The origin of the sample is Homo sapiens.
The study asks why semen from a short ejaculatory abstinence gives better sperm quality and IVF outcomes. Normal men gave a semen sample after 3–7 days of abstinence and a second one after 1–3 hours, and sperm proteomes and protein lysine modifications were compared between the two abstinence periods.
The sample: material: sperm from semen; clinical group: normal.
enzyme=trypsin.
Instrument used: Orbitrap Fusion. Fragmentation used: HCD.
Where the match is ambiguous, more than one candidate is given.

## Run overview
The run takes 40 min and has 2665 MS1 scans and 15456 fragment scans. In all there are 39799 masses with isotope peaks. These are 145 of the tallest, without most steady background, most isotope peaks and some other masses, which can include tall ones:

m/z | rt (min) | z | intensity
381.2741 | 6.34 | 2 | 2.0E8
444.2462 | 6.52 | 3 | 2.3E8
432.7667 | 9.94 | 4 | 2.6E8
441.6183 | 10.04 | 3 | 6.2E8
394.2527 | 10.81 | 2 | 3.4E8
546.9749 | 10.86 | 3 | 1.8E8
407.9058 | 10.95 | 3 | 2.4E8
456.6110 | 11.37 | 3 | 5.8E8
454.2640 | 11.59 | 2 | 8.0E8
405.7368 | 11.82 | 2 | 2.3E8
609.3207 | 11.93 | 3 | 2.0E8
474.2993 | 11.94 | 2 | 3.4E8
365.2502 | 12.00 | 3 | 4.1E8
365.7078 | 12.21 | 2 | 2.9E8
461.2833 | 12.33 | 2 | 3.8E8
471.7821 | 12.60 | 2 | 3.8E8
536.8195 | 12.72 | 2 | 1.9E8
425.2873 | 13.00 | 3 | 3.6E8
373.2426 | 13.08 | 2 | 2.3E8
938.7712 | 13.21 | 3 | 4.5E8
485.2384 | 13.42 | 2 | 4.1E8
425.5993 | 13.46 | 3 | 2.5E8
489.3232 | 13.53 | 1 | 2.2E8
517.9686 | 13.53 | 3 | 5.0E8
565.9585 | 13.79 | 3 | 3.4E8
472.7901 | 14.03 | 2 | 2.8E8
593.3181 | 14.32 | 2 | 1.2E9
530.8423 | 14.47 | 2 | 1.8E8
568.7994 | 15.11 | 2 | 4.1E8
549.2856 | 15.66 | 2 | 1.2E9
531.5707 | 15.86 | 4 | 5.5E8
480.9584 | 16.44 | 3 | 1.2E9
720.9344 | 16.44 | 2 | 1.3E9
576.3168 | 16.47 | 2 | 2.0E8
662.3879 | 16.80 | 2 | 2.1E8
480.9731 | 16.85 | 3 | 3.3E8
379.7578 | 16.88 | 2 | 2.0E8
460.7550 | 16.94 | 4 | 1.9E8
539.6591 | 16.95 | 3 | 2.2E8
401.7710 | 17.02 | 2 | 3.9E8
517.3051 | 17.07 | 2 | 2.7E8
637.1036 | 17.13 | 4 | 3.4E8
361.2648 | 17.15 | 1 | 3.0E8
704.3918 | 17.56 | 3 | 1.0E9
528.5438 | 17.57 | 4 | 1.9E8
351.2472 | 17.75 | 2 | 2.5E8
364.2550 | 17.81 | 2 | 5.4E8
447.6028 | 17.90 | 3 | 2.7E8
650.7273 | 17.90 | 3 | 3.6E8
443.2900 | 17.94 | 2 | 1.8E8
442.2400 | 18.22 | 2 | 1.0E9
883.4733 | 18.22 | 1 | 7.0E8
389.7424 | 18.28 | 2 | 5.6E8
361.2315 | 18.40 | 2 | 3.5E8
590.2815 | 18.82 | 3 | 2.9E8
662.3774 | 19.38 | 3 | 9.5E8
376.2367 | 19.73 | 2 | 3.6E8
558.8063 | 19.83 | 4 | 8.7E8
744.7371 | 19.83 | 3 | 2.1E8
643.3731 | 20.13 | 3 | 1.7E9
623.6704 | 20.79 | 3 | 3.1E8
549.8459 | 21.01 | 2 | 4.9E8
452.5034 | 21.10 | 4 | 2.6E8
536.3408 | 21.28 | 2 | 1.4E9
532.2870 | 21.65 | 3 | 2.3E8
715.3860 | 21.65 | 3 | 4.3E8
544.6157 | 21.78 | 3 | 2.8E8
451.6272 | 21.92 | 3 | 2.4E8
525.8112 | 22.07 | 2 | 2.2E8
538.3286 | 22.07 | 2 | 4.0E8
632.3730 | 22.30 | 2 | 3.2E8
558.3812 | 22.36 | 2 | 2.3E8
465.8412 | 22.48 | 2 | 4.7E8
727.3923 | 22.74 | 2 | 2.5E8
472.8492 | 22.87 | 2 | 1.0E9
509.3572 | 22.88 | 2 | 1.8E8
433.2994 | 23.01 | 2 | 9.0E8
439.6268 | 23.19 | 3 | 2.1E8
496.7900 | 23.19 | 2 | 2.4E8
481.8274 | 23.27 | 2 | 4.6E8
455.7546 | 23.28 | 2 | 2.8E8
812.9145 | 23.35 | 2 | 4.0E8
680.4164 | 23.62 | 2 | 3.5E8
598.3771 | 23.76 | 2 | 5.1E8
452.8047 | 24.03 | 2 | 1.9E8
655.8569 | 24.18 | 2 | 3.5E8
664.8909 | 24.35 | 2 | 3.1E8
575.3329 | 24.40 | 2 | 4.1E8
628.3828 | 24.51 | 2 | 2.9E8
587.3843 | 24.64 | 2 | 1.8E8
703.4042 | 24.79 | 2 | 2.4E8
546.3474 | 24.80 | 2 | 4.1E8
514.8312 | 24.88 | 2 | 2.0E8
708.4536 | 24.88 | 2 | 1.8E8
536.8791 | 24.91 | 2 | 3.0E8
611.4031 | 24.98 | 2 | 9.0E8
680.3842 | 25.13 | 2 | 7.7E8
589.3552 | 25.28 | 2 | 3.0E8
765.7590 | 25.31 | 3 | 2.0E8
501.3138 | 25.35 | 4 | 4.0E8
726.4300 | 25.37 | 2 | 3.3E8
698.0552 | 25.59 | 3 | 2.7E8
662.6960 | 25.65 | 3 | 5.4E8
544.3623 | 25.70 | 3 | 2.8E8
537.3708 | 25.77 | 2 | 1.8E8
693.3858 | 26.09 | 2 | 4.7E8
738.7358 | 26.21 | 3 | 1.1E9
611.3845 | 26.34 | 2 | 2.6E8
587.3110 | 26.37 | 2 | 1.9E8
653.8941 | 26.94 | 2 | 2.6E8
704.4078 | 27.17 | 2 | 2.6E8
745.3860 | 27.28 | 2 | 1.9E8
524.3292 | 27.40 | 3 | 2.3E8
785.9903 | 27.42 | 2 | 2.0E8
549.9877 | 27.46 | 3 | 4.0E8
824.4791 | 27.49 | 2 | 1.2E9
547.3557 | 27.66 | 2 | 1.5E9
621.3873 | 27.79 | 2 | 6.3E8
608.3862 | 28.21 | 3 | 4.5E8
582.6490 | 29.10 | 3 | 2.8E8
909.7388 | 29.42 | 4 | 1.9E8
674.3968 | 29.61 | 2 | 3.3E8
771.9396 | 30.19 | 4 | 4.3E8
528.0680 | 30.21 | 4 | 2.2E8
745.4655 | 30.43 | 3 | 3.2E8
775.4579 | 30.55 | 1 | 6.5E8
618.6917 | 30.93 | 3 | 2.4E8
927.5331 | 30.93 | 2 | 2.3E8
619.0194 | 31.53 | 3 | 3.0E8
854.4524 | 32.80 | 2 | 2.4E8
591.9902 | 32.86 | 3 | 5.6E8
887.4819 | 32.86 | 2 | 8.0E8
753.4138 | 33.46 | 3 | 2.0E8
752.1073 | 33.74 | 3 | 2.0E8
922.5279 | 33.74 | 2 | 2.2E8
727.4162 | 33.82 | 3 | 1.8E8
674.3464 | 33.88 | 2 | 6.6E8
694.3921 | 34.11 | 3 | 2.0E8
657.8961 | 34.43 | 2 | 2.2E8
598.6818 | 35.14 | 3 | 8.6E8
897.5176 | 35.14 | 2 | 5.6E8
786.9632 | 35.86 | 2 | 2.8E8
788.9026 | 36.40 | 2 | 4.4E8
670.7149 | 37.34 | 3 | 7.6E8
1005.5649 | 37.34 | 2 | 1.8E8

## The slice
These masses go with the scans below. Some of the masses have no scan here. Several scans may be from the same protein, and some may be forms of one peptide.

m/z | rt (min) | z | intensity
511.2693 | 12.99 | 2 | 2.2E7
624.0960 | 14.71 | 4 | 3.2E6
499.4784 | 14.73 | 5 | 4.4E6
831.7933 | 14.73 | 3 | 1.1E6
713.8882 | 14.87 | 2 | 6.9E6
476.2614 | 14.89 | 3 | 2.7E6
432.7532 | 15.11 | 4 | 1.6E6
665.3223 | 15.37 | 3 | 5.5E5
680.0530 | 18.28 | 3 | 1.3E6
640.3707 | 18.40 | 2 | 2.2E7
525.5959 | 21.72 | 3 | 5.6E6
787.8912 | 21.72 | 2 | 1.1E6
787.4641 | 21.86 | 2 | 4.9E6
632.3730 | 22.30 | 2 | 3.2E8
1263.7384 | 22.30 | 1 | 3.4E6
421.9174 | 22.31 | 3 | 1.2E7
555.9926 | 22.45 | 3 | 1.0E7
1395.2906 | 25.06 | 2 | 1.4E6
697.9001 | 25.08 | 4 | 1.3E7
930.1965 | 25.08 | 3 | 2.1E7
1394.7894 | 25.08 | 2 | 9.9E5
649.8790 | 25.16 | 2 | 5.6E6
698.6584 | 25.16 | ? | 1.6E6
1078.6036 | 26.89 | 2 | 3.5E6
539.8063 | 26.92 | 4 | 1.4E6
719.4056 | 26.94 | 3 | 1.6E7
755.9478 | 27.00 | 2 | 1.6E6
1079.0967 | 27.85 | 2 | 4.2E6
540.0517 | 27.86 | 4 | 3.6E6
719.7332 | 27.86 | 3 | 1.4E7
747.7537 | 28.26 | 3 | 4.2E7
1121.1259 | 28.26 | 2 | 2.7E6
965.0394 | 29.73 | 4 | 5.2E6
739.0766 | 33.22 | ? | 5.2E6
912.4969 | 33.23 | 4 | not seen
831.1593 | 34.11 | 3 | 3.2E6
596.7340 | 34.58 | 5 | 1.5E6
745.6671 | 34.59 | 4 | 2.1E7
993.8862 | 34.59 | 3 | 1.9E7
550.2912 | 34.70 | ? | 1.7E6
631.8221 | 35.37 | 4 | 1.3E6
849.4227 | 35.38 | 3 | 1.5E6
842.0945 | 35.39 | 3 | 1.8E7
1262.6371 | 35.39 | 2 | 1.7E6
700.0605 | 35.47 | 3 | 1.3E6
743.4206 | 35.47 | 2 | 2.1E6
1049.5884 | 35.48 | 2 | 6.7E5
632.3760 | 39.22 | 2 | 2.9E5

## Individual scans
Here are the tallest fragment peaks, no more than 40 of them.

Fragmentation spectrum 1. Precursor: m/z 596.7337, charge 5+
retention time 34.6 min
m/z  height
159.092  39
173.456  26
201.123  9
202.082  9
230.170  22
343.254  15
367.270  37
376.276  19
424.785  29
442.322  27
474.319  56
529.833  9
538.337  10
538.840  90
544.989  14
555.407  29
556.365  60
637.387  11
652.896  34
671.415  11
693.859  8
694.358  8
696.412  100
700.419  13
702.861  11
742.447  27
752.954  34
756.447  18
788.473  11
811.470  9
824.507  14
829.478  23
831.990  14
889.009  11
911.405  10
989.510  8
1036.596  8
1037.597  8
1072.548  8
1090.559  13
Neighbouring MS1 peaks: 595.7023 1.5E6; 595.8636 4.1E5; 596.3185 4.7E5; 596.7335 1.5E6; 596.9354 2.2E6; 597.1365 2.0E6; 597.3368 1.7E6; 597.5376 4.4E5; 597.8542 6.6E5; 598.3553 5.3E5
Ion assignments: 696.41: y(8)++, 538.84: y(5)++, 556.37: b(3), 474.32: y(4)++, 159.09: immonium W, 367.27: y(2)++, 752.95: y(9)++, 652.90: y(7)++, 424.79: y(3)++, 442.32: b(2), 742.45: b(4), 829.48: b(5), 230.17: intact tag, 376.28: y(1), 343.25: b(1), 831.99: y(11)++, 1090.56: b(7), 889.01: y(12)++, 788.47: y(10)++, 202.08: int. NS, 811.47: b(5)-H2O, 529.83: y(5)-H2O++, 201.12: int. IS, 989.51: b(6), 1072.55: b(7)-H2O
Proposed peptide: [TMT6plex]-LVNWSC[Carbamidomethyl]TLNSAISDIEVDK[TMT6plex]K[TMT6plex]
Certainty: 99%
Also possible: none close
Source protein: Valine--tRNA ligase (VARS1, P26640)

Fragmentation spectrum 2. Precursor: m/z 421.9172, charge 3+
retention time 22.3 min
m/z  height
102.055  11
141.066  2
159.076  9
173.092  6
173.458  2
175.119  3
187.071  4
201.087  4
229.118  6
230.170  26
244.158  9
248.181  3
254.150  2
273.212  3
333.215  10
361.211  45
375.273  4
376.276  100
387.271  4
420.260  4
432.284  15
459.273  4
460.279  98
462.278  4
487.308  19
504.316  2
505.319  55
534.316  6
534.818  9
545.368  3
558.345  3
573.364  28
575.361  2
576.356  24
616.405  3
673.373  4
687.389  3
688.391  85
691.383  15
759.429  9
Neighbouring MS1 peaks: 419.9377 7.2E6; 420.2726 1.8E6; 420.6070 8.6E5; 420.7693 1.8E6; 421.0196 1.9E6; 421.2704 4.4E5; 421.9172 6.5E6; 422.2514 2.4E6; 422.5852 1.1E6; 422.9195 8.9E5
Ion assignments: 376.28: y(1), 460.28: b(2), 688.39: b(4), 505.32: y(2), 361.21: b(1), 573.36: b(3), 230.17: intact tag, 576.36: y(3), 487.31: y(2)-H2O, 691.38: y(4), 432.28: a(2), 102.06: immonium E, 333.22: a(1), 159.08: int. DA-CO, 244.16: y(2)-H2O++, 759.43: b(5), 173.09: int. AE-CO, 229.12: int. LD, 673.37: y(4)-H2O, 201.09: int. AE, 187.07: int. DA, 545.37: a(3), 558.35: y(3)-H2O
Proposed peptide: [TMT6plex]-MVLDAEK[TMT6plex]
Certainty: 99%
Also possible: none close
Source protein: Heat shock 70 kDa protein 1-like (HSPA1L, P34931)

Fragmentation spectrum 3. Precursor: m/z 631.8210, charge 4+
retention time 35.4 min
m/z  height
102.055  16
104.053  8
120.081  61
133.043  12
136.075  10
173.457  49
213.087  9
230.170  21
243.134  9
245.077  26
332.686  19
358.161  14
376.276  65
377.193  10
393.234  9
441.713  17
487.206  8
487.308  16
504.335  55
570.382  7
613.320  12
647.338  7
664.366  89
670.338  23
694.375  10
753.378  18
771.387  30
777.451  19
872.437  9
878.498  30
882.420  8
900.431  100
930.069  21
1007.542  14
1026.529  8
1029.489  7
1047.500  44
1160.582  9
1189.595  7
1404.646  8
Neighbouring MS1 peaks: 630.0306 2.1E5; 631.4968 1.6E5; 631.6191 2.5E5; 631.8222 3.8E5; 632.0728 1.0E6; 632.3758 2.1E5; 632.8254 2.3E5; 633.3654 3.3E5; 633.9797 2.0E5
Ion assignments: 900.43: b(6), 664.37: y(3), 376.28: y(1), 120.08: immonium F, 504.34: y(2), 1047.50: b(7), 771.39: b(5), 878.50: y(5), 245.08: int. DE, 670.34: b(4), 230.17: intact tag, 777.45: y(4), 332.69: y(3)++, 753.38: b(5)-H2O, 102.06: immonium E, 487.31: y(2)-NH3, 358.16: int. IDE, 1007.54: y(6), 613.32: b(3), 133.04: immonium C(cam), 136.08: immonium Y, 872.44: a(6), 393.23: b(1), 243.13: int. EL, 1160.58: b(8), 882.42: b(6)-H2O, 1404.65: b(10), 487.21: int. DELE, 1029.49: b(7)-H2O, 647.34: y(3)-NH3
Proposed peptide: [TMT6plex]-YYGGTEFIDELETLC[Carbamidomethyl]QK[TMT6plex]
Certainty: 99%
Also possible: none close
Source protein: Serine hydroxymethyltransferase, cytosolic (SHMT1, P34896)

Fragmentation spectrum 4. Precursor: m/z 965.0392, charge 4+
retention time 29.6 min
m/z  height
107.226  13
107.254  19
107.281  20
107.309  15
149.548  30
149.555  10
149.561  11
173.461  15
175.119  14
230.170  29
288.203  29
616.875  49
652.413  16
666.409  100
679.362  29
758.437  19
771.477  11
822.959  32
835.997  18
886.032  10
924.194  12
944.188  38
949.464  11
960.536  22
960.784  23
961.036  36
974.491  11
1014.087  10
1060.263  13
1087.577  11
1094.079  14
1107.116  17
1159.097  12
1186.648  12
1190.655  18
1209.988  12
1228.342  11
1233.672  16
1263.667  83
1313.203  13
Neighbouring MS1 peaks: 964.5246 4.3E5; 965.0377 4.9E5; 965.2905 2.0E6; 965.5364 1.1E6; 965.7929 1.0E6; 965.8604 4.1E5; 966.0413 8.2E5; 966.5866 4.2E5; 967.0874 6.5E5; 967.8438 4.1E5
Ion assignments: 666.41: b(9)++, 1263.67: y(20)++, 616.88: b(8)++, 961.04: parent-NH3++++ 13C, 822.96: y(12)++, 230.17: intact tag, 679.36: b(5), 288.20: y(2), 960.78: parent-NH3++++, 960.54: parent-H2O++++, 758.44: y(11)++, 836.00: b(12)++, 1190.66: b(27)+++, 1107.12: b(17)++, 175.12: y(1), 1094.08: y(17)++, 1060.26: y(24)+++, 1313.20: y(21)++, 924.19: b(20)+++, 974.49: y(8), 1087.58: y(9), 1228.34: b(28)+++, 771.48: b(11)++, 1014.09: b(15)++
Proposed peptide: [TMT6plex]-AASGYPVK[TMT6plex]VPLEVQEADEAK[TMT6plex]LQQTEAELR
Certainty: 90%
Also possible: none close
Source protein: Valine--tRNA ligase (VARS1, P26640)

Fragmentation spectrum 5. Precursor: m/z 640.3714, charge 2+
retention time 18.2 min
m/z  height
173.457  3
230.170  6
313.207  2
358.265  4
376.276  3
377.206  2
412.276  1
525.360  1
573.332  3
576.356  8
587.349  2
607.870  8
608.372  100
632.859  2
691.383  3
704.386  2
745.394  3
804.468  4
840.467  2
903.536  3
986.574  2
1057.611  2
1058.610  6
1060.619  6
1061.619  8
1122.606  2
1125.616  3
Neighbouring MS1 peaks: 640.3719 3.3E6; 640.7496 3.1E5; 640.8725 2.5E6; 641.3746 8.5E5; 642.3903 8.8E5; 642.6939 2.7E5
Relative to scan 2, the neutral mass is about 16.00 Da heavier. The peaks in common include that scan's y(1), y(3) and y(4). Moved by the same mass: that scan's b(1) to 377.21, b(4) to 704.39.
Ion assignments: 608.37: parent-CH4SO++, 576.36: y(3), 230.17: intact tag, 804.47: y(5), 358.27: y(1)-H2O, 903.54: y(6), 376.28: y(1), 691.38: y(4), 704.39: b(4), 377.21: b(1), 840.47: b(6)-CH4SO, 525.36: b(3)-CH4SO, 412.28: b(2)-CH4SO
Proposed peptide: [TMT6plex]-M[Oxidation]VLDAEK[TMT6plex]
Certainty: 90%
Also possible: none close
Source protein: Heat shock 70 kDa protein 1-like (HSPA1L, P34931)

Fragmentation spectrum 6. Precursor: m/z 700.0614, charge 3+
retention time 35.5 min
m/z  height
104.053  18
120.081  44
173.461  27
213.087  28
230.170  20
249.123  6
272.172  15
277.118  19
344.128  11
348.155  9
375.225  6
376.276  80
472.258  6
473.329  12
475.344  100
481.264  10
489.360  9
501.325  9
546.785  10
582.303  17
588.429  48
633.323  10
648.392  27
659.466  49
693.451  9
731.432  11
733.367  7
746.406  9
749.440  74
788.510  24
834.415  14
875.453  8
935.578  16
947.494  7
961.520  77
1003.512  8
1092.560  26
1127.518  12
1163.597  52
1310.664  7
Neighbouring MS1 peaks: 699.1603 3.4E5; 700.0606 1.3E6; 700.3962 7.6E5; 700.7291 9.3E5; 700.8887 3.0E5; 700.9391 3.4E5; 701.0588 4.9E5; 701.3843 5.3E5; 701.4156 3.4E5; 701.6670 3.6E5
Ion assignments: 475.34: y(2), 376.28: y(1), 961.52: b(7), 749.44: b(5), 1163.60: b(9), 659.47: y(4), 588.43: y(3), 120.08: immonium F, 213.09: int. PD, 648.39: b(4), 1092.56: b(8), 788.51: y(5), 230.17: intact tag, 277.12: int. FE, 104.05: immonium M, 935.58: y(6), 473.33: a(3), 731.43: b(5)-H2O, 344.13: int. PDM, 348.16: int. AFE, 501.33: b(3), 1310.66: b(10), 249.12: int. FT
Proposed peptide: [TMT6plex]-TGLFTPDMAFEAIVK[TMT6plex]
Certainty: 99%
Also possible: none close
Source protein: a variant or close relative of Dynamin-2 (DNM2, P50570)

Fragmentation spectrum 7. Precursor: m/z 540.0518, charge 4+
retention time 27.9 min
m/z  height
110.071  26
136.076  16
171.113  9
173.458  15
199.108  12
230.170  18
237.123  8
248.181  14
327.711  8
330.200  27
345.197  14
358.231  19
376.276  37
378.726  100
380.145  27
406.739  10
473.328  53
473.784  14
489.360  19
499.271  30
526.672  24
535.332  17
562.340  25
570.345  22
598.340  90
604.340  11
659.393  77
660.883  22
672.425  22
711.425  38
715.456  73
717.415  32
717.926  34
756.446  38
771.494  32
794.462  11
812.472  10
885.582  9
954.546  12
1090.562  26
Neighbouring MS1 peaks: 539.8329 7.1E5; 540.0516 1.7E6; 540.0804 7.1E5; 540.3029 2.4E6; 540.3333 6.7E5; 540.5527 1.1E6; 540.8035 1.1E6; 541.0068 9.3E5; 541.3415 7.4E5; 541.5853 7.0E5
Ion assignments: 378.73: y(5)++, 598.34: b(4), 659.39: y(4), 711.43: b(5), 756.45: y(5), 376.28: y(1), 499.27: b(3), 330.20: y(4)++, 380.15: int. TYD, 1090.56: b(8), 562.34: y(3), 570.35: a(4), 230.17: intact tag, 136.08: immonium Y, 345.20: b(1), 954.55: y(7), 199.11: int. PT, 794.46: b(6)-H2O, 812.47: b(6), 171.11: int. PT-CO
Proposed peptide: [TMT6plex]-DPGVITYDLPTPPGEK[TMT6plex]
Certainty: 99%
Also possible: none close
Source protein: Valine--tRNA ligase (VARS1, P26640)

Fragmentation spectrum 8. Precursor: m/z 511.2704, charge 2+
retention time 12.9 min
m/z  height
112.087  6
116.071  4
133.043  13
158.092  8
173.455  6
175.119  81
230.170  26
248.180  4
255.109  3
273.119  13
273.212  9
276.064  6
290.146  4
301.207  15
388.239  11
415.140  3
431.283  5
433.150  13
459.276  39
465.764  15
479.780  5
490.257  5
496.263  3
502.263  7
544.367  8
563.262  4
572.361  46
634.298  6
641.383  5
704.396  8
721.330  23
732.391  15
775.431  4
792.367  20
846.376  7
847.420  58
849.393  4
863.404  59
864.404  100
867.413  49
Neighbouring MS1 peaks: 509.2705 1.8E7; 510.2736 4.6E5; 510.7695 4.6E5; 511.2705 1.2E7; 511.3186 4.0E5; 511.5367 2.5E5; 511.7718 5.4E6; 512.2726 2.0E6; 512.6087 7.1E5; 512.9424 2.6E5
Ion assignments: 175.12: y(1), 847.42: b(6), 572.36: b(4), 459.28: b(3), 230.17: intact tag, 721.33: y(6), 301.21: b(1), 732.39: b(5), 433.15: y(3)-NH3, 133.04: immonium C(cam), 273.12: y(2)-NH3, 388.24: b(2), 273.21: a(1), 704.40: a(5), 158.09: y(1)-NH3, 544.37: a(4), 502.26: parent-H2O++, 634.30: y(5), 112.09: immonium R-NH3, 276.06: int. C[Carbamidomethyl]D, 431.28: a(3), 563.26: y(4), 290.15: y(2)
Proposed peptide: [TMT6plex]-ASALC[Carbamidomethyl]DR
Certainty: 99%
Also possible: none close
Source protein: Serine/threonine-protein phosphatase 2A 55 kDa regulatory subunit B alpha isoform (PPP2R2A, P63151) (or a close relative)

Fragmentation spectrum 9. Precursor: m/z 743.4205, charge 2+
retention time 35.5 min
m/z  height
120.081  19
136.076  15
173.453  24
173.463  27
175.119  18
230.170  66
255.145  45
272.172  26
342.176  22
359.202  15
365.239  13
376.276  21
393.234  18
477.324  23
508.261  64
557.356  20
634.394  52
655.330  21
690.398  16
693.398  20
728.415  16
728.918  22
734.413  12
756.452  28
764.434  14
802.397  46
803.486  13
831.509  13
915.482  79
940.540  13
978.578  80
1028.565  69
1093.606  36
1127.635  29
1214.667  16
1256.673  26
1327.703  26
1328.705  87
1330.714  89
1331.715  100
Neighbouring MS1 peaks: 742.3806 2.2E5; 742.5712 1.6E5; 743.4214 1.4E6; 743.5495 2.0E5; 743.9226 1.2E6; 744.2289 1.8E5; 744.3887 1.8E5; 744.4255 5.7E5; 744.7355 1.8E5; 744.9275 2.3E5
Ion assignments: 978.58: y(8), 915.48: b(5), 1028.57: b(6), 230.17: intact tag, 508.26: b(2), 802.40: b(4), 255.15: y(2)-NH3, 1093.61: y(9), 1127.64: b(7), 272.17: y(2), 342.18: y(3)-NH3, 655.33: b(3), 120.08: immonium F, 393.23: b(1), 175.12: y(1), 1214.67: b(8), 359.20: y(3), 136.08: immonium Y, 831.51: y(7), 365.24: a(1), 734.41: parent-H2O++
Proposed peptide: [TMT6plex]-YDFFLLVSPR
Certainty: 99%
Also possible: none close
Source protein: Interferon-inducible GTPase 5 (IRGC, Q6NXR0)

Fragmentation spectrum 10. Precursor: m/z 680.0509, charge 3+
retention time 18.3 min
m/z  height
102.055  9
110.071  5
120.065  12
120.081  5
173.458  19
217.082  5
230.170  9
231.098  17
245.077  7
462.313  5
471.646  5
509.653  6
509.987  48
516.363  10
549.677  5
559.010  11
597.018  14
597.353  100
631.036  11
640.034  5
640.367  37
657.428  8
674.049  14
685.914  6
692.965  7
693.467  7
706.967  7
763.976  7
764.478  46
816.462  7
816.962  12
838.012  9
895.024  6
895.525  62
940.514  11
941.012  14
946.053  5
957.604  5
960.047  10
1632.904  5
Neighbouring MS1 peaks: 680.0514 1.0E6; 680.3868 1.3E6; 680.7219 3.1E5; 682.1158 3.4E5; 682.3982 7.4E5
Ion assignments: 895.53: b(11)++, 764.48: b(9)++, 231.10: y(2)-H2O, 674.05: parent-H2O+++, 120.07: y(1), 960.05: b(12)++, 516.36: b(3)++, 230.17: intact tag, 838.01: b(10)++, 102.06: y(1)-H2O, 657.43: b(7)++, 706.97: b(8)++, 120.08: immonium F
Proposed peptide: [TMT6plex]-SK[TMT6plex]K[TMT6plex]PAGGVDFDET
Certainty: 99%
Also possible: none close
Source protein: Protein PAXX (PAXX, Q9BUH6)

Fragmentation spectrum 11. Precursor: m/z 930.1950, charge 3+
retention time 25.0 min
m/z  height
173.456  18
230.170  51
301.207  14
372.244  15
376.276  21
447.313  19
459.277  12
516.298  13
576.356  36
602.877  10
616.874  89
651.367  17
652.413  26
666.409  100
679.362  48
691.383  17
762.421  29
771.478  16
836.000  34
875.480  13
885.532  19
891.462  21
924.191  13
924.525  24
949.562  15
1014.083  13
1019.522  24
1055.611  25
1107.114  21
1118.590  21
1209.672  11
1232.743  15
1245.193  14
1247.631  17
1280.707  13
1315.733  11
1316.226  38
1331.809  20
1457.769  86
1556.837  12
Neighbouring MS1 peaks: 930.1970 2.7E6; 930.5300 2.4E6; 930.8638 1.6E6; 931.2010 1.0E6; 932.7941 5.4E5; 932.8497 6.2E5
Compared with scan 4, this peptide measures about 1068.56 Da lighter. Shared peaks include scan 4's b(5), b(8)++, b(9)++, b(11)++, b(12)++, b(15)++ and b(17)++.
Ion assignments: 666.41: b(9)++, 616.87: b(8)++, 1457.77: y(11), 230.17: intact tag, 679.36: b(5), 576.36: y(3), 836.00: b(12)++, 762.42: y(5), 1055.61: y(15)++, 1019.52: y(7), 924.53: parent-NH3+++, 1118.59: y(8), 891.46: y(6), 376.28: y(1), 1107.11: b(17)++, 1331.81: b(9), 447.31: y(2), 885.53: b(13)++, 691.38: y(4), 1247.63: y(9), 651.37: a(5), 771.48: b(11)++, 949.56: b(14)++, 372.24: b(2), 1232.74: b(8), 301.21: b(1), 516.30: b(4), 1014.08: b(15)++, 924.19: parent-H2O+++, 875.48: b(7), 459.28: b(3), 1556.84: y(12)
Proposed peptide: [TMT6plex]-AASGYPVK[TMT6plex]VPLEVQEADEAK[TMT6plex]
Certainty: 99%
Also possible: none close
Source protein: Valine--tRNA ligase (VARS1, P26640)

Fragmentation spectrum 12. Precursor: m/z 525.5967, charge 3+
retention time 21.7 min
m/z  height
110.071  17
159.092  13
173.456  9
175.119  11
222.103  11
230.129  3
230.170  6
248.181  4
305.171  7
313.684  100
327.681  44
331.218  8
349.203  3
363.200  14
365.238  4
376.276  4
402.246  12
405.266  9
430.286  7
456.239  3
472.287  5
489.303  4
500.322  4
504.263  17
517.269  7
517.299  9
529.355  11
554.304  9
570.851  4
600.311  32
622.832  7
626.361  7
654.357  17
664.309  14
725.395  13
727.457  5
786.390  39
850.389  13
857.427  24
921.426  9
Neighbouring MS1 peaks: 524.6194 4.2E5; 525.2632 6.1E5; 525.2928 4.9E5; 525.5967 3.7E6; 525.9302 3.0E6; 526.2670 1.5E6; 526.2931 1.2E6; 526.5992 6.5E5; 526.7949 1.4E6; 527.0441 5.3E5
Ion assignments: 327.68: b(3)++, 786.39: y(6)-CH4SO, 600.31: y(5)-CH4SO, 857.43: y(7)-CH4SO, 654.36: b(3), 504.26: parent-CH4SO+++, 110.07: immonium H, 664.31: y(5), 363.20: b(4)++, 159.09: immonium W, 725.40: b(4), 850.39: y(6), 402.25: y(3), 175.12: y(1), 517.30: b(2), 921.43: y(7), 331.22: b(1), 626.36: a(3), 517.27: y(4), 230.17: intact tag, 489.30: a(2), 456.24: b(5)++
Proposed peptide: [TMT6plex]-TWHAWM[Oxidation]DNIR
Certainty: 99%
Also possible: none close
Source protein: Valine--tRNA ligase (VARS1, P26640)

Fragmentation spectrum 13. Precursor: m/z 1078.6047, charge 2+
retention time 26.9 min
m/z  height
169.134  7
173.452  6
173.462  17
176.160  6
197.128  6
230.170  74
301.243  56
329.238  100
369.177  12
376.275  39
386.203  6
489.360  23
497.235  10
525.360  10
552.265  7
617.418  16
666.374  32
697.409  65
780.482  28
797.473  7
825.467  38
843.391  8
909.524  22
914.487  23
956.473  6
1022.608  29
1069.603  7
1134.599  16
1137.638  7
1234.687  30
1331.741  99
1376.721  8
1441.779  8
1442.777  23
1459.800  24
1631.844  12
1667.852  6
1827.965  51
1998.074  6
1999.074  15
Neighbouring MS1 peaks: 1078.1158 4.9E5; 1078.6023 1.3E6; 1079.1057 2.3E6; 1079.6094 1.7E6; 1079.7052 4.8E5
Ion assignments: 329.24: b(1), 1331.74: y(9), 230.17: intact tag, 697.41: b(5), 301.24: a(1), 1827.97: y(14), 376.28: y(1), 825.47: b(6), 666.37: y(9)++, 1234.69: y(8), 1022.61: y(6), 780.48: y(4), 1459.80: y(10), 489.36: y(2), 1442.78: y(10)-NH3, 914.49: y(14)++, 909.52: y(5), 617.42: y(3), 1134.60: b(9), 1631.84: y(12), 369.18: int. PVGD, 525.36: b(3), 497.24: int. PVGDQ, 1441.78: y(10)-H2O, 1376.72: b(11), 1069.60: parent-H2O++, 552.27: int. PPDIE, 797.47: a(6), 1137.64: y(7), 169.13: int. PV-CO, 1667.85: b(13), 197.13: int. PV
Proposed peptide: [TMT6plex]-VPVGDQPPDIEYQIK[TMT6plex]
Certainty: 99%
Also possible: none close
Source protein: Dynamin-2 (DNM2, P50570)

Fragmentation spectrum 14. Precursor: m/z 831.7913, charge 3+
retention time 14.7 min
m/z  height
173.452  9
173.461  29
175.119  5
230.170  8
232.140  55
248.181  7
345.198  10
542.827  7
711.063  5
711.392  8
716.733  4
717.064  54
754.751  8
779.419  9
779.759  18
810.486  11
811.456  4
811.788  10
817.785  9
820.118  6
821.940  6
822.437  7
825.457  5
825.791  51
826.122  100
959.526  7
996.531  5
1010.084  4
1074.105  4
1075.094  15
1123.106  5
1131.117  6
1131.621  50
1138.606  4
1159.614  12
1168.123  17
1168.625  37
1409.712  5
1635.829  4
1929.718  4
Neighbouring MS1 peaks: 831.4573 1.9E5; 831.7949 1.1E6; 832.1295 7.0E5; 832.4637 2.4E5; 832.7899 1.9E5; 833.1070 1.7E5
Ion assignments: 826.12: parent-NH3+++, 232.14: y(2), 717.06: y(14)+++, 825.79: parent-H2O+++, 1131.62: b(13)++, 1075.09: y(14)++, 345.20: b(1), 230.17: intact tag, 542.83: b(5)++, 175.12: y(1), 1123.11: b(13)-NH3++, 1409.71: y(10), 1074.11: b(12)++, 1635.83: y(12)
Proposed peptide: [TMT6plex]-DK[TMT6plex]RPEGYNLK[TMT6plex]EEDGR
Certainty: 90%
Also possible: none close
Source protein: Serine/threonine-protein phosphatase 2A 55 kDa regulatory subunit B alpha isoform (PPP2R2A, P63151)

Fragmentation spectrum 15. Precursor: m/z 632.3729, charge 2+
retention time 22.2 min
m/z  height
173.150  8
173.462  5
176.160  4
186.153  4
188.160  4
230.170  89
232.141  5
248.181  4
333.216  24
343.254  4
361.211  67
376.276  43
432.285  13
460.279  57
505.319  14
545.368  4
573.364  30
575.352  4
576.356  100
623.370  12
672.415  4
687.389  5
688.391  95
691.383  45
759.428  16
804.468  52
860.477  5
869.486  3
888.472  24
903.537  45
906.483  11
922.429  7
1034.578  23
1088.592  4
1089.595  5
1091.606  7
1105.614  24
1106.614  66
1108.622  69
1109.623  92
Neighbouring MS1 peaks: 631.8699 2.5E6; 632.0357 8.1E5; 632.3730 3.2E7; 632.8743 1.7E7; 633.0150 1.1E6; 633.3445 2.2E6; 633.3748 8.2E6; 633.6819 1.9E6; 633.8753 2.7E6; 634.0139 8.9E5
Same neutral mass as scan 2, in a different charge state and at about the same time. The peaks in common include scan 2's b(2), b(3), b(4), b(5), y(1), y(2), y(3) and y(4).
Ion assignments: 576.36: y(3), 688.39: b(4), 230.17: intact tag, 361.21: b(1), 460.28: b(2), 804.47: y(5), 903.54: y(6), 691.38: y(4), 376.28: y(1), 573.36: b(3), 888.47: b(6), 333.22: a(1), 759.43: b(5), 505.32: y(2), 432.29: a(2), 623.37: parent-H2O++, 860.48: a(6), 545.37: a(3)
Proposed peptide: [TMT6plex]-MVLDAEK[TMT6plex]
Certainty: 99%
Also possible: none close
Source protein: Heat shock 70 kDa protein 1-like (HSPA1L, P34931)

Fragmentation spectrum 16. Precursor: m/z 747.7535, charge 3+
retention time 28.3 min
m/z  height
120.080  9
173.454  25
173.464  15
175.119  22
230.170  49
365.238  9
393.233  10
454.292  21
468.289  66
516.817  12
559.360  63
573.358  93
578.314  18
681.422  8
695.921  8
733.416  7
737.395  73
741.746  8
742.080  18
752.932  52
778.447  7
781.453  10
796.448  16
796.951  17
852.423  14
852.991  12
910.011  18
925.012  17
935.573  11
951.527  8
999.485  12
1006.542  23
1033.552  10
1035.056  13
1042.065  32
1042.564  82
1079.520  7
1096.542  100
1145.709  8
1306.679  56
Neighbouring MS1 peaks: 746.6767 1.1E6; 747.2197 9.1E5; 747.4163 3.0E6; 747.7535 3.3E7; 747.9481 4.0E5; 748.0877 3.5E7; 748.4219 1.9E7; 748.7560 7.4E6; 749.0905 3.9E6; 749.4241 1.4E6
Ion assignments: 1096.54: y(9), 573.36: b(6)++, 737.40: y(6), 468.29: b(4)++, 1306.68: y(11), 752.93: b(9)++, 230.17: intact tag, 175.12: y(1), 742.08: parent-NH3+++, 910.01: b(12)++, 578.31: b(3), 796.95: b(10)++ 13C, 925.01: y(14)++, 796.45: b(10)++, 852.42: y(7), 516.82: b(5)++, 999.49: y(8), 852.99: b(11)++, 935.57: b(4), 393.23: b(1), 365.24: a(1), 120.08: immonium F, 741.75: parent-H2O+++, 951.53: b(13)-H2O++, 1145.71: b(6), 1079.52: y(9)-NH3
Proposed peptide: [TMT6plex]-YGQK[TMT6plex]PLPFDSLNTFR
Certainty: 99%
Also possible: none close
Source protein: Sperm microtubule inner protein 8 (SPMIP8, Q6URK8)

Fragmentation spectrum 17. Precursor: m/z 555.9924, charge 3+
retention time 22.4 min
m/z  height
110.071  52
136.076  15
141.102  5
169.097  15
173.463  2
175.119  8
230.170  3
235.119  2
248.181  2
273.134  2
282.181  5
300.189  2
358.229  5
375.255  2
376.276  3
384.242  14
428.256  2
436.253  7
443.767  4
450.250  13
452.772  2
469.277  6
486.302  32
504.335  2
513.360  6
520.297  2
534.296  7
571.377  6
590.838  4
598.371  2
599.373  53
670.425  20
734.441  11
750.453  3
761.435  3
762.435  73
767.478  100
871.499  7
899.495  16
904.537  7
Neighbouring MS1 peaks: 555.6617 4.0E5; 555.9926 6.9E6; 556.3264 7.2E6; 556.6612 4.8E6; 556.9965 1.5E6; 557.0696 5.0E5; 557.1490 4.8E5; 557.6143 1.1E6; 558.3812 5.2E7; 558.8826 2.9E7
Ion assignments: 767.48: y(7), 762.44: b(4), 599.37: b(3), 110.07: immonium H, 486.30: y(4), 670.43: y(6), 899.50: b(5), 136.08: immonium Y, 169.10: int. PA, 384.24: y(7)++, 450.25: b(5)++, 734.44: a(4), 175.12: y(1), 871.50: a(5), 904.54: y(8), 534.30: b(7)++, 571.38: a(3), 469.28: y(4)-NH3, 282.18: int. PAL, 358.23: b(1), 141.10: int. PA-CO, 590.84: b(8)++, 443.77: y(8)-H2O++, 230.17: intact tag, 750.45: y(7)-NH3, 452.77: y(8)++, 235.12: int. HP
Proposed peptide: [TMT6plex]-QQLYHPALPTLR
Certainty: 99%
Also possible: none close
Source protein: Sperm microtubule inner protein 8 (SPMIP8, Q6URK8)

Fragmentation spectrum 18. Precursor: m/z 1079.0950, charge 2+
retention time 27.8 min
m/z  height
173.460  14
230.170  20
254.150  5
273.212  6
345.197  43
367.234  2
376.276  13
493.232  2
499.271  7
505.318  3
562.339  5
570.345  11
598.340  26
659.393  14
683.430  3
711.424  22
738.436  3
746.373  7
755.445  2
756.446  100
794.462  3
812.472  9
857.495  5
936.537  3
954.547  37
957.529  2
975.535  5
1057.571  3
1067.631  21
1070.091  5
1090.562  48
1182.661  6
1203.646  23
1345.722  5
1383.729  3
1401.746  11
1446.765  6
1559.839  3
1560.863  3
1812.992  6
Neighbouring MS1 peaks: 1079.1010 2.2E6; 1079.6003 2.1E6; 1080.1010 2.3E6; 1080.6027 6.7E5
The same neutral mass as scan 7, in a different charge state and at about the same time. The peaks in common include that scan's b(5), b(6), b(8), y(1), y(3), y(4), y(5) and y(7).
Ion assignments: 756.45: y(5), 1090.56: b(8), 345.20: b(1), 954.55: y(7), 598.34: b(4), 1203.65: b(9), 711.42: b(5), 1067.63: y(8), 230.17: intact tag, 659.39: y(4), 376.28: y(1), 1401.75: b(11), 570.35: a(4), 812.47: b(6), 499.27: b(3), 1446.77: y(11), 1182.66: y(9), 1812.99: y(15), 857.50: y(6), 975.54: b(7), 562.34: y(3), 1345.72: y(10), 1070.09: parent-H2O++, 254.15: int. PGV, 505.32: y(2), 683.43: a(5), 1559.84: y(12), 1383.73: b(11)-H2O, 794.46: b(6)-H2O, 936.54: y(7)-H2O, 738.44: y(5)-H2O, 367.23: int. PGVI, 493.23: int. ITYD, 957.53: b(7)-H2O
Proposed peptide: [TMT6plex]-DPGVITYDLPTPPGEK[TMT6plex]
Certainty: 99%
Also possible: none close
Source protein: Valine--tRNA ligase (VARS1, P26640)

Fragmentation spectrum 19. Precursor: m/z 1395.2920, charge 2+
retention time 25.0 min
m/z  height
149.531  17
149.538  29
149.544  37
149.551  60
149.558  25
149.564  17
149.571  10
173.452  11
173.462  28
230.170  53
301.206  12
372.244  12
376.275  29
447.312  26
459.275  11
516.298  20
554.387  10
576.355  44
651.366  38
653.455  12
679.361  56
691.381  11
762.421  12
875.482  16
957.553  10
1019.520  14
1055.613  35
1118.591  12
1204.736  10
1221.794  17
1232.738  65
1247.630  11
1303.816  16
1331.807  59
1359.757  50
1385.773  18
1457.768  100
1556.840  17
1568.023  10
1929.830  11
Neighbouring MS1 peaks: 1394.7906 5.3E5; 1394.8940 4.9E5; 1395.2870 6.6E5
Ion assignments: 1457.77: y(11), 1232.74: b(8), 1331.81: b(9), 679.36: b(5), 230.17: intact tag, 576.36: y(3), 651.37: a(5), 1055.61: y(15)++, 376.28: y(1), 447.31: y(2), 516.30: b(4), 1385.77: parent-H2O++, 1556.84: y(12), 875.48: b(7), 1303.82: a(9), 1019.52: y(7), 653.46: int. PVK[TMT6plex]V, 301.21: b(1), 762.42: y(5), 1118.59: y(8), 372.24: b(2), 459.28: b(3), 691.38: y(4), 1247.63: y(9), 957.55: y(13)++, 554.39: int. PVK[TMT6plex]
Proposed peptide: [TMT6plex]-AASGYPVK[TMT6plex]VPLEVQEADEAK[TMT6plex] selected as M+1
Certainty: 99%
Also possible: none close
Source protein: Valine--tRNA ligase (VARS1, P26640)

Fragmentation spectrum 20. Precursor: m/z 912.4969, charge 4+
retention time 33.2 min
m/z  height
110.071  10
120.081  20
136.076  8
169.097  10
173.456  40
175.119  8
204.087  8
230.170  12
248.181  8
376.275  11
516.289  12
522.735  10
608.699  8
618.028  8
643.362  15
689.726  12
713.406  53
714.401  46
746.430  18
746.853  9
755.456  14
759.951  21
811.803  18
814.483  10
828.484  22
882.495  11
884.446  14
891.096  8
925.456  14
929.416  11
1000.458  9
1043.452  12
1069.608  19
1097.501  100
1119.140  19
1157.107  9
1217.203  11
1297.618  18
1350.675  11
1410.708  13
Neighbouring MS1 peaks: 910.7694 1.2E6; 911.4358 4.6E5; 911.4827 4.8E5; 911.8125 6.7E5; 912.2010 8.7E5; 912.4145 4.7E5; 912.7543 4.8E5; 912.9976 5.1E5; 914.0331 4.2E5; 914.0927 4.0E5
Ion assignments: 1097.50: y(9), 713.41: b(16)+++, 828.48: b(11)++, 759.95: b(10)++, 120.08: immonium F, 1069.61: b(16)++, 1119.14: b(17)++, 1297.62: y(11), 746.43: b(17)+++, 1410.71: y(12), 689.73: b(15)+++, 230.17: intact tag, 1350.68: y(25)-NH3++, 929.42: y(7), 1217.20: b(19)-H2O++, 169.10: int. PA, 110.07: immonium H, 1000.46: y(8), 136.08: immonium Y, 175.12: y(1), 618.03: b(13)+++
Proposed peptide: [TMT6plex]-LK[TMT6plex]ETAEAFLGHPVTNAVITVPAYFNDSQR
Certainty: 90%
Also possible: none close
Source protein: Heat shock 70 kDa protein 1-like (HSPA1L, P34931)

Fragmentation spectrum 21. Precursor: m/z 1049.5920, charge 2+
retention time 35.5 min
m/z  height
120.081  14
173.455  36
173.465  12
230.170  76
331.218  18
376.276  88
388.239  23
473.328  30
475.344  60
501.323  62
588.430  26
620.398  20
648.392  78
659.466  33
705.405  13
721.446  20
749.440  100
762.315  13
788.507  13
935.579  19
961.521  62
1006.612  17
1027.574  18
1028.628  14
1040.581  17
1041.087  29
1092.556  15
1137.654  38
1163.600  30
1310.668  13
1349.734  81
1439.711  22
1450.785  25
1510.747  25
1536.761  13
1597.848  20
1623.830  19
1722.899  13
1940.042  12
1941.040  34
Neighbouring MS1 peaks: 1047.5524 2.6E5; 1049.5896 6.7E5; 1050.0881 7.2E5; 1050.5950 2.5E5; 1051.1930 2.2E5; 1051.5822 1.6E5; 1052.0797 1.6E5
The same neutral mass as scan 6, at another charge and at about the same time. Recurring here: scan 6's b(9), b(10), y(1), y(2), y(3), y(4), y(5) and y(6).
Ion assignments: 749.44: b(5), 376.28: y(1), 1349.73: y(10), 648.39: b(4), 230.17: intact tag, 501.32: b(3), 961.52: b(7), 475.34: y(2), 1137.65: y(8), 659.47: y(4), 1163.60: b(9), 473.33: a(3), 1041.09: parent-H2O++ 13C, 588.43: y(3), 1510.75: b(12), 1450.79: y(11), 388.24: b(2), 1439.71: b(11), 1597.85: y(12), 721.45: a(5), 620.40: a(4), 1623.83: b(13), 935.58: y(6), 331.22: b(1), 1040.58: parent-H2O++, 1006.61: y(7), 1092.56: b(8), 120.08: immonium F, 1722.90: b(14), 788.51: y(5), 1310.67: b(10)
Proposed peptide: [TMT6plex]-TGLFTPDMAFEAIVK[TMT6plex]
Certainty: 99%
Also possible: none close
Source protein: a variant or close relative of Dynamin-2 (DNM2, P50570)

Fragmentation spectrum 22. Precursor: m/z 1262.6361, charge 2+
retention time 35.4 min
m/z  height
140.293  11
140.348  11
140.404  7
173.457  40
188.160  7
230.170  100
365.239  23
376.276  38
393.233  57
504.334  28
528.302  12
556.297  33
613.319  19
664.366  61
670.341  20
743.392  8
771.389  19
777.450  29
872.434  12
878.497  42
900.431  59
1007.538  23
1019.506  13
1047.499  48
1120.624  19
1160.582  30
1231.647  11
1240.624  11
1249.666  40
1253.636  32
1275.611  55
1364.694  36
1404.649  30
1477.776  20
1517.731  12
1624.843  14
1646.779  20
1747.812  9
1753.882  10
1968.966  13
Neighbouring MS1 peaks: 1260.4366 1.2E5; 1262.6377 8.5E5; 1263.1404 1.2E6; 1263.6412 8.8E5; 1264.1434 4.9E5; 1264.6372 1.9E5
Same neutral mass as scan 3, in a different charge state and at about the same time. The peaks in common include that scan's b(8), b(10), y(1), y(2), y(3), y(4), y(5) and y(6).
Ion assignments: 230.17: intact tag, 664.37: y(3), 900.43: b(6), 393.23: b(1), 1275.61: b(9), 1047.50: b(7), 878.50: y(5), 1249.67: y(8), 376.28: y(1), 1364.69: y(9), 556.30: b(2), 1253.64: parent-H2O++, 1404.65: b(10), 1160.58: b(8), 777.45: y(4), 504.33: y(2), 1007.54: y(6), 365.24: a(1), 670.34: b(4), 1477.78: y(10), 1646.78: b(12), 1120.62: y(7), 613.32: b(3), 771.39: b(5), 1624.84: y(11), 1019.51: a(7), 1968.97: y(15), 1517.73: b(11), 872.43: a(6), 528.30: a(2), 1231.65: y(8)-H2O, 1753.88: y(12), 1747.81: b(13), 743.39: a(5)
Proposed peptide: [TMT6plex]-YYGGTEFIDELETLC[Carbamidomethyl]QK[TMT6plex]
Certainty: 99%
Also possible: none close
Source protein: Serine hydroxymethyltransferase, cytosolic (SHMT1, P34896)

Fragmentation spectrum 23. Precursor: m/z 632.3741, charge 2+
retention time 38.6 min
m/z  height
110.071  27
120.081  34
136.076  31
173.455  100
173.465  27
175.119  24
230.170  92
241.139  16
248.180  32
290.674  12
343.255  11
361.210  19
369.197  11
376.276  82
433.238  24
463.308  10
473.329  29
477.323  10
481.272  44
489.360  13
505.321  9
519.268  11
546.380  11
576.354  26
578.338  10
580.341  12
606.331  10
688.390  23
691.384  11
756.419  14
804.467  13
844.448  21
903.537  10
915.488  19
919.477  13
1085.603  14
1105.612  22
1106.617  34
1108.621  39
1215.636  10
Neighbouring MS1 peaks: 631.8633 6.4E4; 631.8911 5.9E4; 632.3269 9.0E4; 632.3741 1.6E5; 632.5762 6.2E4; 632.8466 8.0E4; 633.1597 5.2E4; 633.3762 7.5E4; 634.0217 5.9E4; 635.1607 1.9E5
The same precursor as scan 15, but 16 min later. Shared peaks include that scan's b(1), b(4), y(1), y(2), y(3), y(4), y(5) and y(6).
Ion assignments: 230.17: intact tag, 376.28: y(1), 576.35: y(3), 688.39: b(4), 361.21: b(1), 804.47: y(5), 691.38: y(4), 903.54: y(6), 505.32: y(2)
Proposed peptide: [TMT6plex]-MVLDAEK[TMT6plex]
Certainty: 99%
Also possible: none close
Source protein: Heat shock 70 kDa protein 1-like (HSPA1L, P34931)

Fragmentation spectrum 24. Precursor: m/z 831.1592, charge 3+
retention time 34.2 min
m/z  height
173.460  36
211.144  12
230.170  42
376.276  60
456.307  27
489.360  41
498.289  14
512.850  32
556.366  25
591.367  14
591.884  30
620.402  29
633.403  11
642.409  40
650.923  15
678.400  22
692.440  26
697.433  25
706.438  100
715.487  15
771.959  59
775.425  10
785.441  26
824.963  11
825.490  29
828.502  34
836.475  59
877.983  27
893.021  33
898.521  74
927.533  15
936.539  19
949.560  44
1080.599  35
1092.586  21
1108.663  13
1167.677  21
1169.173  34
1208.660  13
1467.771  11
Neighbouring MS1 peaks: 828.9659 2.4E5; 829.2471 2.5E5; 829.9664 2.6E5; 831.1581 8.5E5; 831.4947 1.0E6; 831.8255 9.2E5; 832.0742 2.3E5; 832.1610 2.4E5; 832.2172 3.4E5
Ion assignments: nothing assigned
Proposed peptide: unknown

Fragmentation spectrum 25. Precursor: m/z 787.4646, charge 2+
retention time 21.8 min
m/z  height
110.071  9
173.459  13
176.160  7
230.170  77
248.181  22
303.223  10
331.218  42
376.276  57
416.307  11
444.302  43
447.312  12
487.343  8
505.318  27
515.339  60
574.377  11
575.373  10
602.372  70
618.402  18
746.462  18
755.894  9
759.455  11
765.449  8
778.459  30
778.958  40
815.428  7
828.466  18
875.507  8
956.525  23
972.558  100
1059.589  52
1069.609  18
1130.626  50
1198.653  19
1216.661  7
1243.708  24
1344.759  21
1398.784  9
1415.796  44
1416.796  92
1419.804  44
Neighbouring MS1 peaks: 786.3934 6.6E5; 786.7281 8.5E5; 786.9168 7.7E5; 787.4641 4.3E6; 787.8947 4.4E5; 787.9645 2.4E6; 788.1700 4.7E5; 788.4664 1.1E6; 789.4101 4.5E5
Ion assignments: 972.56: y(6), 230.17: intact tag, 602.37: b(4), 515.34: b(3), 376.28: y(1), 1059.59: y(7), 1130.63: y(8), 444.30: b(2), 331.22: b(1), 778.96: parent-NH3++, 778.46: parent-H2O++, 505.32: y(2), 1243.71: y(9), 956.53: b(7), 1198.65: b(9), 746.46: y(4), 828.47: b(6), 1069.61: b(8), 618.40: y(3), 574.38: a(4), 416.31: a(2), 303.22: a(1), 487.34: a(3), 875.51: y(5)
Proposed peptide: [TMT6plex]-TLASPEQLEK[TMT6plex]
Certainty: 99%
Also possible: none close
Source protein: TSC22 domain family protein 3 (TSC22D3, Q99576)

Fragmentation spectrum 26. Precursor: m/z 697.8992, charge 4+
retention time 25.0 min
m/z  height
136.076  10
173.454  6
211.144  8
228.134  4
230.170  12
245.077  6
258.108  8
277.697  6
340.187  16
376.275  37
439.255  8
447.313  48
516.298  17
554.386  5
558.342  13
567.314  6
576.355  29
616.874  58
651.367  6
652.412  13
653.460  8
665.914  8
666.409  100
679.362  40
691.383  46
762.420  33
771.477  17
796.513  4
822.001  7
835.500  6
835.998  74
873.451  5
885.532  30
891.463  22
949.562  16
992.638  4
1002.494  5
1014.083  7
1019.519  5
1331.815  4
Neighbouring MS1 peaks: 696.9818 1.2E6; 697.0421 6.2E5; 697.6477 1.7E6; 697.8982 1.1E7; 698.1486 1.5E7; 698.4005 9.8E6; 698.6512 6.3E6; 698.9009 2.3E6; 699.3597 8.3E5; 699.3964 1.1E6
The same neutral mass as scan 11, in a different charge state and at about the same time. Recurring here: scan 11's b(15)++, y(1), y(2), y(3), y(4), y(5), y(6) and y(7).
Ion assignments: 666.41: b(9)++, 836.00: b(12)++, 616.87: b(8)++, 447.31: y(2), 691.38: y(4), 679.36: b(5), 376.28: y(1), 762.42: y(5), 885.53: b(13)++, 576.36: y(3), 891.46: y(6), 771.48: b(11)++, 516.30: b(4), 949.56: b(14)++, 340.19: int. PLE, 558.34: y(3)-H2O, 230.17: intact tag, 136.08: immonium Y, 439.26: int. VPLE, 211.14: int. PL, 258.11: int. QE, 1014.08: b(15)++, 567.31: int. PLEVQ, 651.37: a(5), 245.08: int. DE, 554.39: int. PVK[TMT6plex], 873.45: y(6)-H2O, 1002.49: y(7)-NH3, 1019.52: y(7), 1331.82: b(9), 228.13: int. VQ
Proposed peptide: [TMT6plex]-AASGYPVK[TMT6plex]VPLEVQEADEAK[TMT6plex]
Certainty: 99%
Also possible: none close
Source protein: Valine--tRNA ligase (VARS1, P26640)

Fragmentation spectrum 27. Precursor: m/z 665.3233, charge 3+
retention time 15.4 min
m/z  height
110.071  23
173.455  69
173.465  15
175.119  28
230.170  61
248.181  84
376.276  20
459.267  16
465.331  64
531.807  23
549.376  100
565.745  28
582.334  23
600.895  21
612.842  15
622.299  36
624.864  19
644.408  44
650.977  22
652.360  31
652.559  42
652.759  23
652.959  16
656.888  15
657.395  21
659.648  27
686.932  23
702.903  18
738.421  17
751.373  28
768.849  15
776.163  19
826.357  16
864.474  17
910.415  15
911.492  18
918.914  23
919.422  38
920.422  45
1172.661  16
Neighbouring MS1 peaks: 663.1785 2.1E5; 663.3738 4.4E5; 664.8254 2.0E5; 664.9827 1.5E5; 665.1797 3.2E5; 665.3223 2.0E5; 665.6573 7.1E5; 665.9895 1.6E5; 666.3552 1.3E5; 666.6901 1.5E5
Ion assignments: 230.17: intact tag, 622.30: b(9)++, 565.75: y(9)++, 175.12: y(1), 751.37: y(6), 659.65: parent-NH3+++, 110.07: immonium H, 864.47: b(6), 459.27: y(4), 826.36: y(14)++
Proposed peptide: [TMT6plex]-ITPAHDQNDYEVGQR plus a sodium ion in place of a proton (+21.982 Da), site not determined
Certainty: 40%
Also possible: none close
Source protein: Valine--tRNA ligase (VARS1, P26640), if the peptide is right

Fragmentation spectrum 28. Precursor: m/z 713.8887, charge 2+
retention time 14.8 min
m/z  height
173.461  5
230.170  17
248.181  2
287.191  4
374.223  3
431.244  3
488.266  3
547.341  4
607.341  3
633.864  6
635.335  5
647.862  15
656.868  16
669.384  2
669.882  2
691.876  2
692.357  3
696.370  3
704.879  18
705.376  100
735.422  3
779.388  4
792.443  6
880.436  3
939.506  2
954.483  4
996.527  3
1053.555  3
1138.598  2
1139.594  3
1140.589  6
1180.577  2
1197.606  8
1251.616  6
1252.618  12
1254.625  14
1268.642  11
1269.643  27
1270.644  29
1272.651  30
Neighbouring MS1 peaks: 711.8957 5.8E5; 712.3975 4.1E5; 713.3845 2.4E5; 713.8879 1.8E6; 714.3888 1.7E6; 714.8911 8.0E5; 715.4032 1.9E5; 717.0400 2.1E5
Ion assignments: 705.38: parent-NH3++, 704.88: parent-H2O++, 230.17: intact tag, 647.86: b(10)++, 792.44: y(6), 1140.59: y(10), 635.34: b(5), 287.19: b(1), 547.34: y(3), 779.39: b(7), 374.22: b(2), 692.36: b(6), 1053.56: y(9), 735.42: y(5), 996.53: y(8), 607.34: a(5), 488.27: b(4), 431.24: b(3), 880.44: b(8), 939.51: y(7)
Proposed peptide: [TMT6plex]-GSGGFGSTGK[TMT6plex]N
Certainty: 99%
Also possible: none close
Source protein: Deoxyuridine 5'-triphosphate nucleotidohydrolase, mitochondrial (DUT, P33316)

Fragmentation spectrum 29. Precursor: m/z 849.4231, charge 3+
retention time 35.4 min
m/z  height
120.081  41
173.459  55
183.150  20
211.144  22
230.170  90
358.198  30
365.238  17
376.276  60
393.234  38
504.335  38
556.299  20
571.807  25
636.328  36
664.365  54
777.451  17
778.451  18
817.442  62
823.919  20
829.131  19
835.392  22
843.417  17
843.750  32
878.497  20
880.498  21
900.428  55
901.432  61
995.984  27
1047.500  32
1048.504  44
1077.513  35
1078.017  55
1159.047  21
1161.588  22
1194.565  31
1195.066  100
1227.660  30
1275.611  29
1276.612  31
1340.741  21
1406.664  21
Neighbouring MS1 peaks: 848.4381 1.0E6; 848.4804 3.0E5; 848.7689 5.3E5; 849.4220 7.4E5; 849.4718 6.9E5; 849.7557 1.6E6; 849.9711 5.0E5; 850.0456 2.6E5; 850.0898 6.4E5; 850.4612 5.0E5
Against scan 22, the neutral mass is about 21.99 Da heavier. The peaks in common include that scan's b(6), b(7), b(9), y(1), y(2), y(3), y(4) and y(5).
Ion assignments: 230.17: intact tag, 901.43: b(6) 13C, 376.28: y(1), 1078.02: y(16)++ 13C, 900.43: b(6), 664.37: y(3), 120.08: immonium F, 393.23: b(1), 504.34: y(2), 636.33: y(8)++, 1077.51: y(16)++, 843.75: parent-NH3+++, 1047.50: b(7), 1276.61: b(9) 13C, 1275.61: b(9), 995.98: y(15)++, 878.50: y(5), 823.92: y(11)++, 556.30: b(2), 365.24: a(1), 777.45: y(4), 843.42: parent-H2O+++
Proposed peptide: [TMT6plex]-YYGGTEFIDELETLC[Carbamidomethyl]QK[TMT6plex], carrying a sodium ion in place of a proton (+21.982 Da) at an undetermined site
Certainty: 90%
Also possible: none close
Source protein: Serine hydroxymethyltransferase, cytosolic (SHMT1, P34896)

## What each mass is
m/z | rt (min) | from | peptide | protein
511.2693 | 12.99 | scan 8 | [TMT6plex]-ASALC[Carbamidomethyl]DR | PPP2R2A (or a close relative)
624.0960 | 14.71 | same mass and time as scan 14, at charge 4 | [TMT6plex]-DK[TMT6plex]RPEGYNLK[TMT6plex]EEDGR | PPP2R2A
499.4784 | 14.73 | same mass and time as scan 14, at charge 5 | [TMT6plex]-DK[TMT6plex]RPEGYNLK[TMT6plex]EEDGR | PPP2R2A
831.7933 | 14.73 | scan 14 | [TMT6plex]-DK[TMT6plex]RPEGYNLK[TMT6plex]EEDGR | PPP2R2A
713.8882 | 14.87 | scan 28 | [TMT6plex]-GSGGFGSTGK[TMT6plex]N | DUT
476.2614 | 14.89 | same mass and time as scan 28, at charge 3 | [TMT6plex]-GSGGFGSTGK[TMT6plex]N | DUT
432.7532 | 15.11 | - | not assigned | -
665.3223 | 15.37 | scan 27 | [TMT6plex]-ITPAHDQNDYEVGQR + a sodium ion in place of a proton (+21.982 Da) (site open) (only a guess) | VARS1, if the peptide is right
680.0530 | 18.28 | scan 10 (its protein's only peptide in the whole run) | [TMT6plex]-SK[TMT6plex]K[TMT6plex]PAGGVDFDET | PAXX (rests on one peptide)
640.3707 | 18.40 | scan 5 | [TMT6plex]-M[Oxidation]VLDAEK[TMT6plex] | HSPA1L
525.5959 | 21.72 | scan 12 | [TMT6plex]-TWHAWM[Oxidation]DNIR | VARS1
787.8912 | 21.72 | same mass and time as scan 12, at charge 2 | [TMT6plex]-TWHAWM[Oxidation]DNIR | VARS1
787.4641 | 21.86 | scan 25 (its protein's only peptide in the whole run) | [TMT6plex]-TLASPEQLEK[TMT6plex] | TSC22D3 (rests on one peptide)
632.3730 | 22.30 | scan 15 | [TMT6plex]-MVLDAEK[TMT6plex] | HSPA1L
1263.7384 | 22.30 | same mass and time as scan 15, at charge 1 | [TMT6plex]-MVLDAEK[TMT6plex] | HSPA1L
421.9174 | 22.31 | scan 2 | [TMT6plex]-MVLDAEK[TMT6plex] | HSPA1L
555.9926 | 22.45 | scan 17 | [TMT6plex]-QQLYHPALPTLR | SPMIP8
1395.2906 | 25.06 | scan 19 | [TMT6plex]-AASGYPVK[TMT6plex]VPLEVQEADEAK[TMT6plex] selected as M+1 | VARS1
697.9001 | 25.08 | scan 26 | [TMT6plex]-AASGYPVK[TMT6plex]VPLEVQEADEAK[TMT6plex] | VARS1
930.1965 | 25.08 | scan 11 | [TMT6plex]-AASGYPVK[TMT6plex]VPLEVQEADEAK[TMT6plex] | VARS1
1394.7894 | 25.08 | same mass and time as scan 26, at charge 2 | [TMT6plex]-AASGYPVK[TMT6plex]VPLEVQEADEAK[TMT6plex] | VARS1
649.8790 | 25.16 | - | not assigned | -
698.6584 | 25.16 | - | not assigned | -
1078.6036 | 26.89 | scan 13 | [TMT6plex]-VPVGDQPPDIEYQIK[TMT6plex] | DNM2
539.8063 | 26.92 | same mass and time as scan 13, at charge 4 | [TMT6plex]-VPVGDQPPDIEYQIK[TMT6plex] | DNM2
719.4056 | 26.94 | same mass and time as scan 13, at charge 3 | [TMT6plex]-VPVGDQPPDIEYQIK[TMT6plex] | DNM2
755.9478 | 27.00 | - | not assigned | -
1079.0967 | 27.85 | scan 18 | [TMT6plex]-DPGVITYDLPTPPGEK[TMT6plex] | VARS1
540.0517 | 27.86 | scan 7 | [TMT6plex]-DPGVITYDLPTPPGEK[TMT6plex] | VARS1
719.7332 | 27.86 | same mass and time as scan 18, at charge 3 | [TMT6plex]-DPGVITYDLPTPPGEK[TMT6plex] | VARS1
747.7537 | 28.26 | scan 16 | [TMT6plex]-YGQK[TMT6plex]PLPFDSLNTFR | SPMIP8
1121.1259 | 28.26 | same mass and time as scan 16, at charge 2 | [TMT6plex]-YGQK[TMT6plex]PLPFDSLNTFR | SPMIP8
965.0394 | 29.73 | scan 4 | [TMT6plex]-AASGYPVK[TMT6plex]VPLEVQEADEAK[TMT6plex]LQQTEAELR | VARS1
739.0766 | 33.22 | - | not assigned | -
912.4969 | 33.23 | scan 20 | [TMT6plex]-LK[TMT6plex]ETAEAFLGHPVTNAVITVPAYFNDSQR | HSPA1L
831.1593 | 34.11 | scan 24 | not assigned | -
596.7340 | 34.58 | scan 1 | [TMT6plex]-LVNWSC[Carbamidomethyl]TLNSAISDIEVDK[TMT6plex]K[TMT6plex] | VARS1
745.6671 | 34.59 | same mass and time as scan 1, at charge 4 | [TMT6plex]-LVNWSC[Carbamidomethyl]TLNSAISDIEVDK[TMT6plex]K[TMT6plex] | VARS1
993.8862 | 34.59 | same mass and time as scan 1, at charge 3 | [TMT6plex]-LVNWSC[Carbamidomethyl]TLNSAISDIEVDK[TMT6plex]K[TMT6plex] | VARS1
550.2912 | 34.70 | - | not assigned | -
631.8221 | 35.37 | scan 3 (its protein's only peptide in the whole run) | [TMT6plex]-YYGGTEFIDELETLC[Carbamidomethyl]QK[TMT6plex] | SHMT1 (rests on one peptide)
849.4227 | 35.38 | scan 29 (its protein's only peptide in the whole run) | [TMT6plex]-YYGGTEFIDELETLC[Carbamidomethyl]QK[TMT6plex] and a sodium ion in place of a proton (+21.982 Da), position not fixed by the fragments | SHMT1 (rests on one peptide)
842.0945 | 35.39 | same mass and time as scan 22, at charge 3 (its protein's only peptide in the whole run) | [TMT6plex]-YYGGTEFIDELETLC[Carbamidomethyl]QK[TMT6plex] | SHMT1 (rests on one peptide)
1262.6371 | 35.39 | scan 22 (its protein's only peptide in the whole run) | [TMT6plex]-YYGGTEFIDELETLC[Carbamidomethyl]QK[TMT6plex] | SHMT1 (rests on one peptide)
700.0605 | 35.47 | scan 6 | [TMT6plex]-TGLFTPDMAFEAIVK[TMT6plex] | a variant or close relative of DNM2
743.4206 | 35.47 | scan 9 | [TMT6plex]-YDFFLLVSPR | IRGC
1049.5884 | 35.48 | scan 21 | [TMT6plex]-TGLFTPDMAFEAIVK[TMT6plex] | a variant or close relative of DNM2
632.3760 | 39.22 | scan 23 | [TMT6plex]-MVLDAEK[TMT6plex] | HSPA1L

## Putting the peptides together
- Scans 1, 4, 7, 11, 12, 18, 19 and 26: 5 peptides of Valine--tRNA ligase (VARS1, P26640). These scans cover residues 274-289, 474-493, 708-717 and 1223-1251 of its 1264 residues. Scan 27 may belong here too.
- Scans 2, 5, 15, 20 and 23: 2 peptides of Heat shock 70 kDa protein 1-like (HSPA1L, P34931). These scans cover residues 129-157 and 520-526 of its 641 residues.
- Scans 6, 13 and 21: 2 peptides of Dynamin-2 (DNM2, P50570) or of its close relatives.
- Scans 8 and 14: 2 peptides of Serine/threonine-protein phosphatase 2A 55 kDa regulatory subunit B alpha isoform (PPP2R2A, P63151). These scans cover residues 128-142 and 258-264 of its 447 residues. 1 of the peptides could also come from a close relative.
- Scans 16 and 17: 2 peptides of Sperm microtubule inner protein 8 (SPMIP8, Q6URK8). These scans cover residues 39-50 and 186-200 of its 216 residues.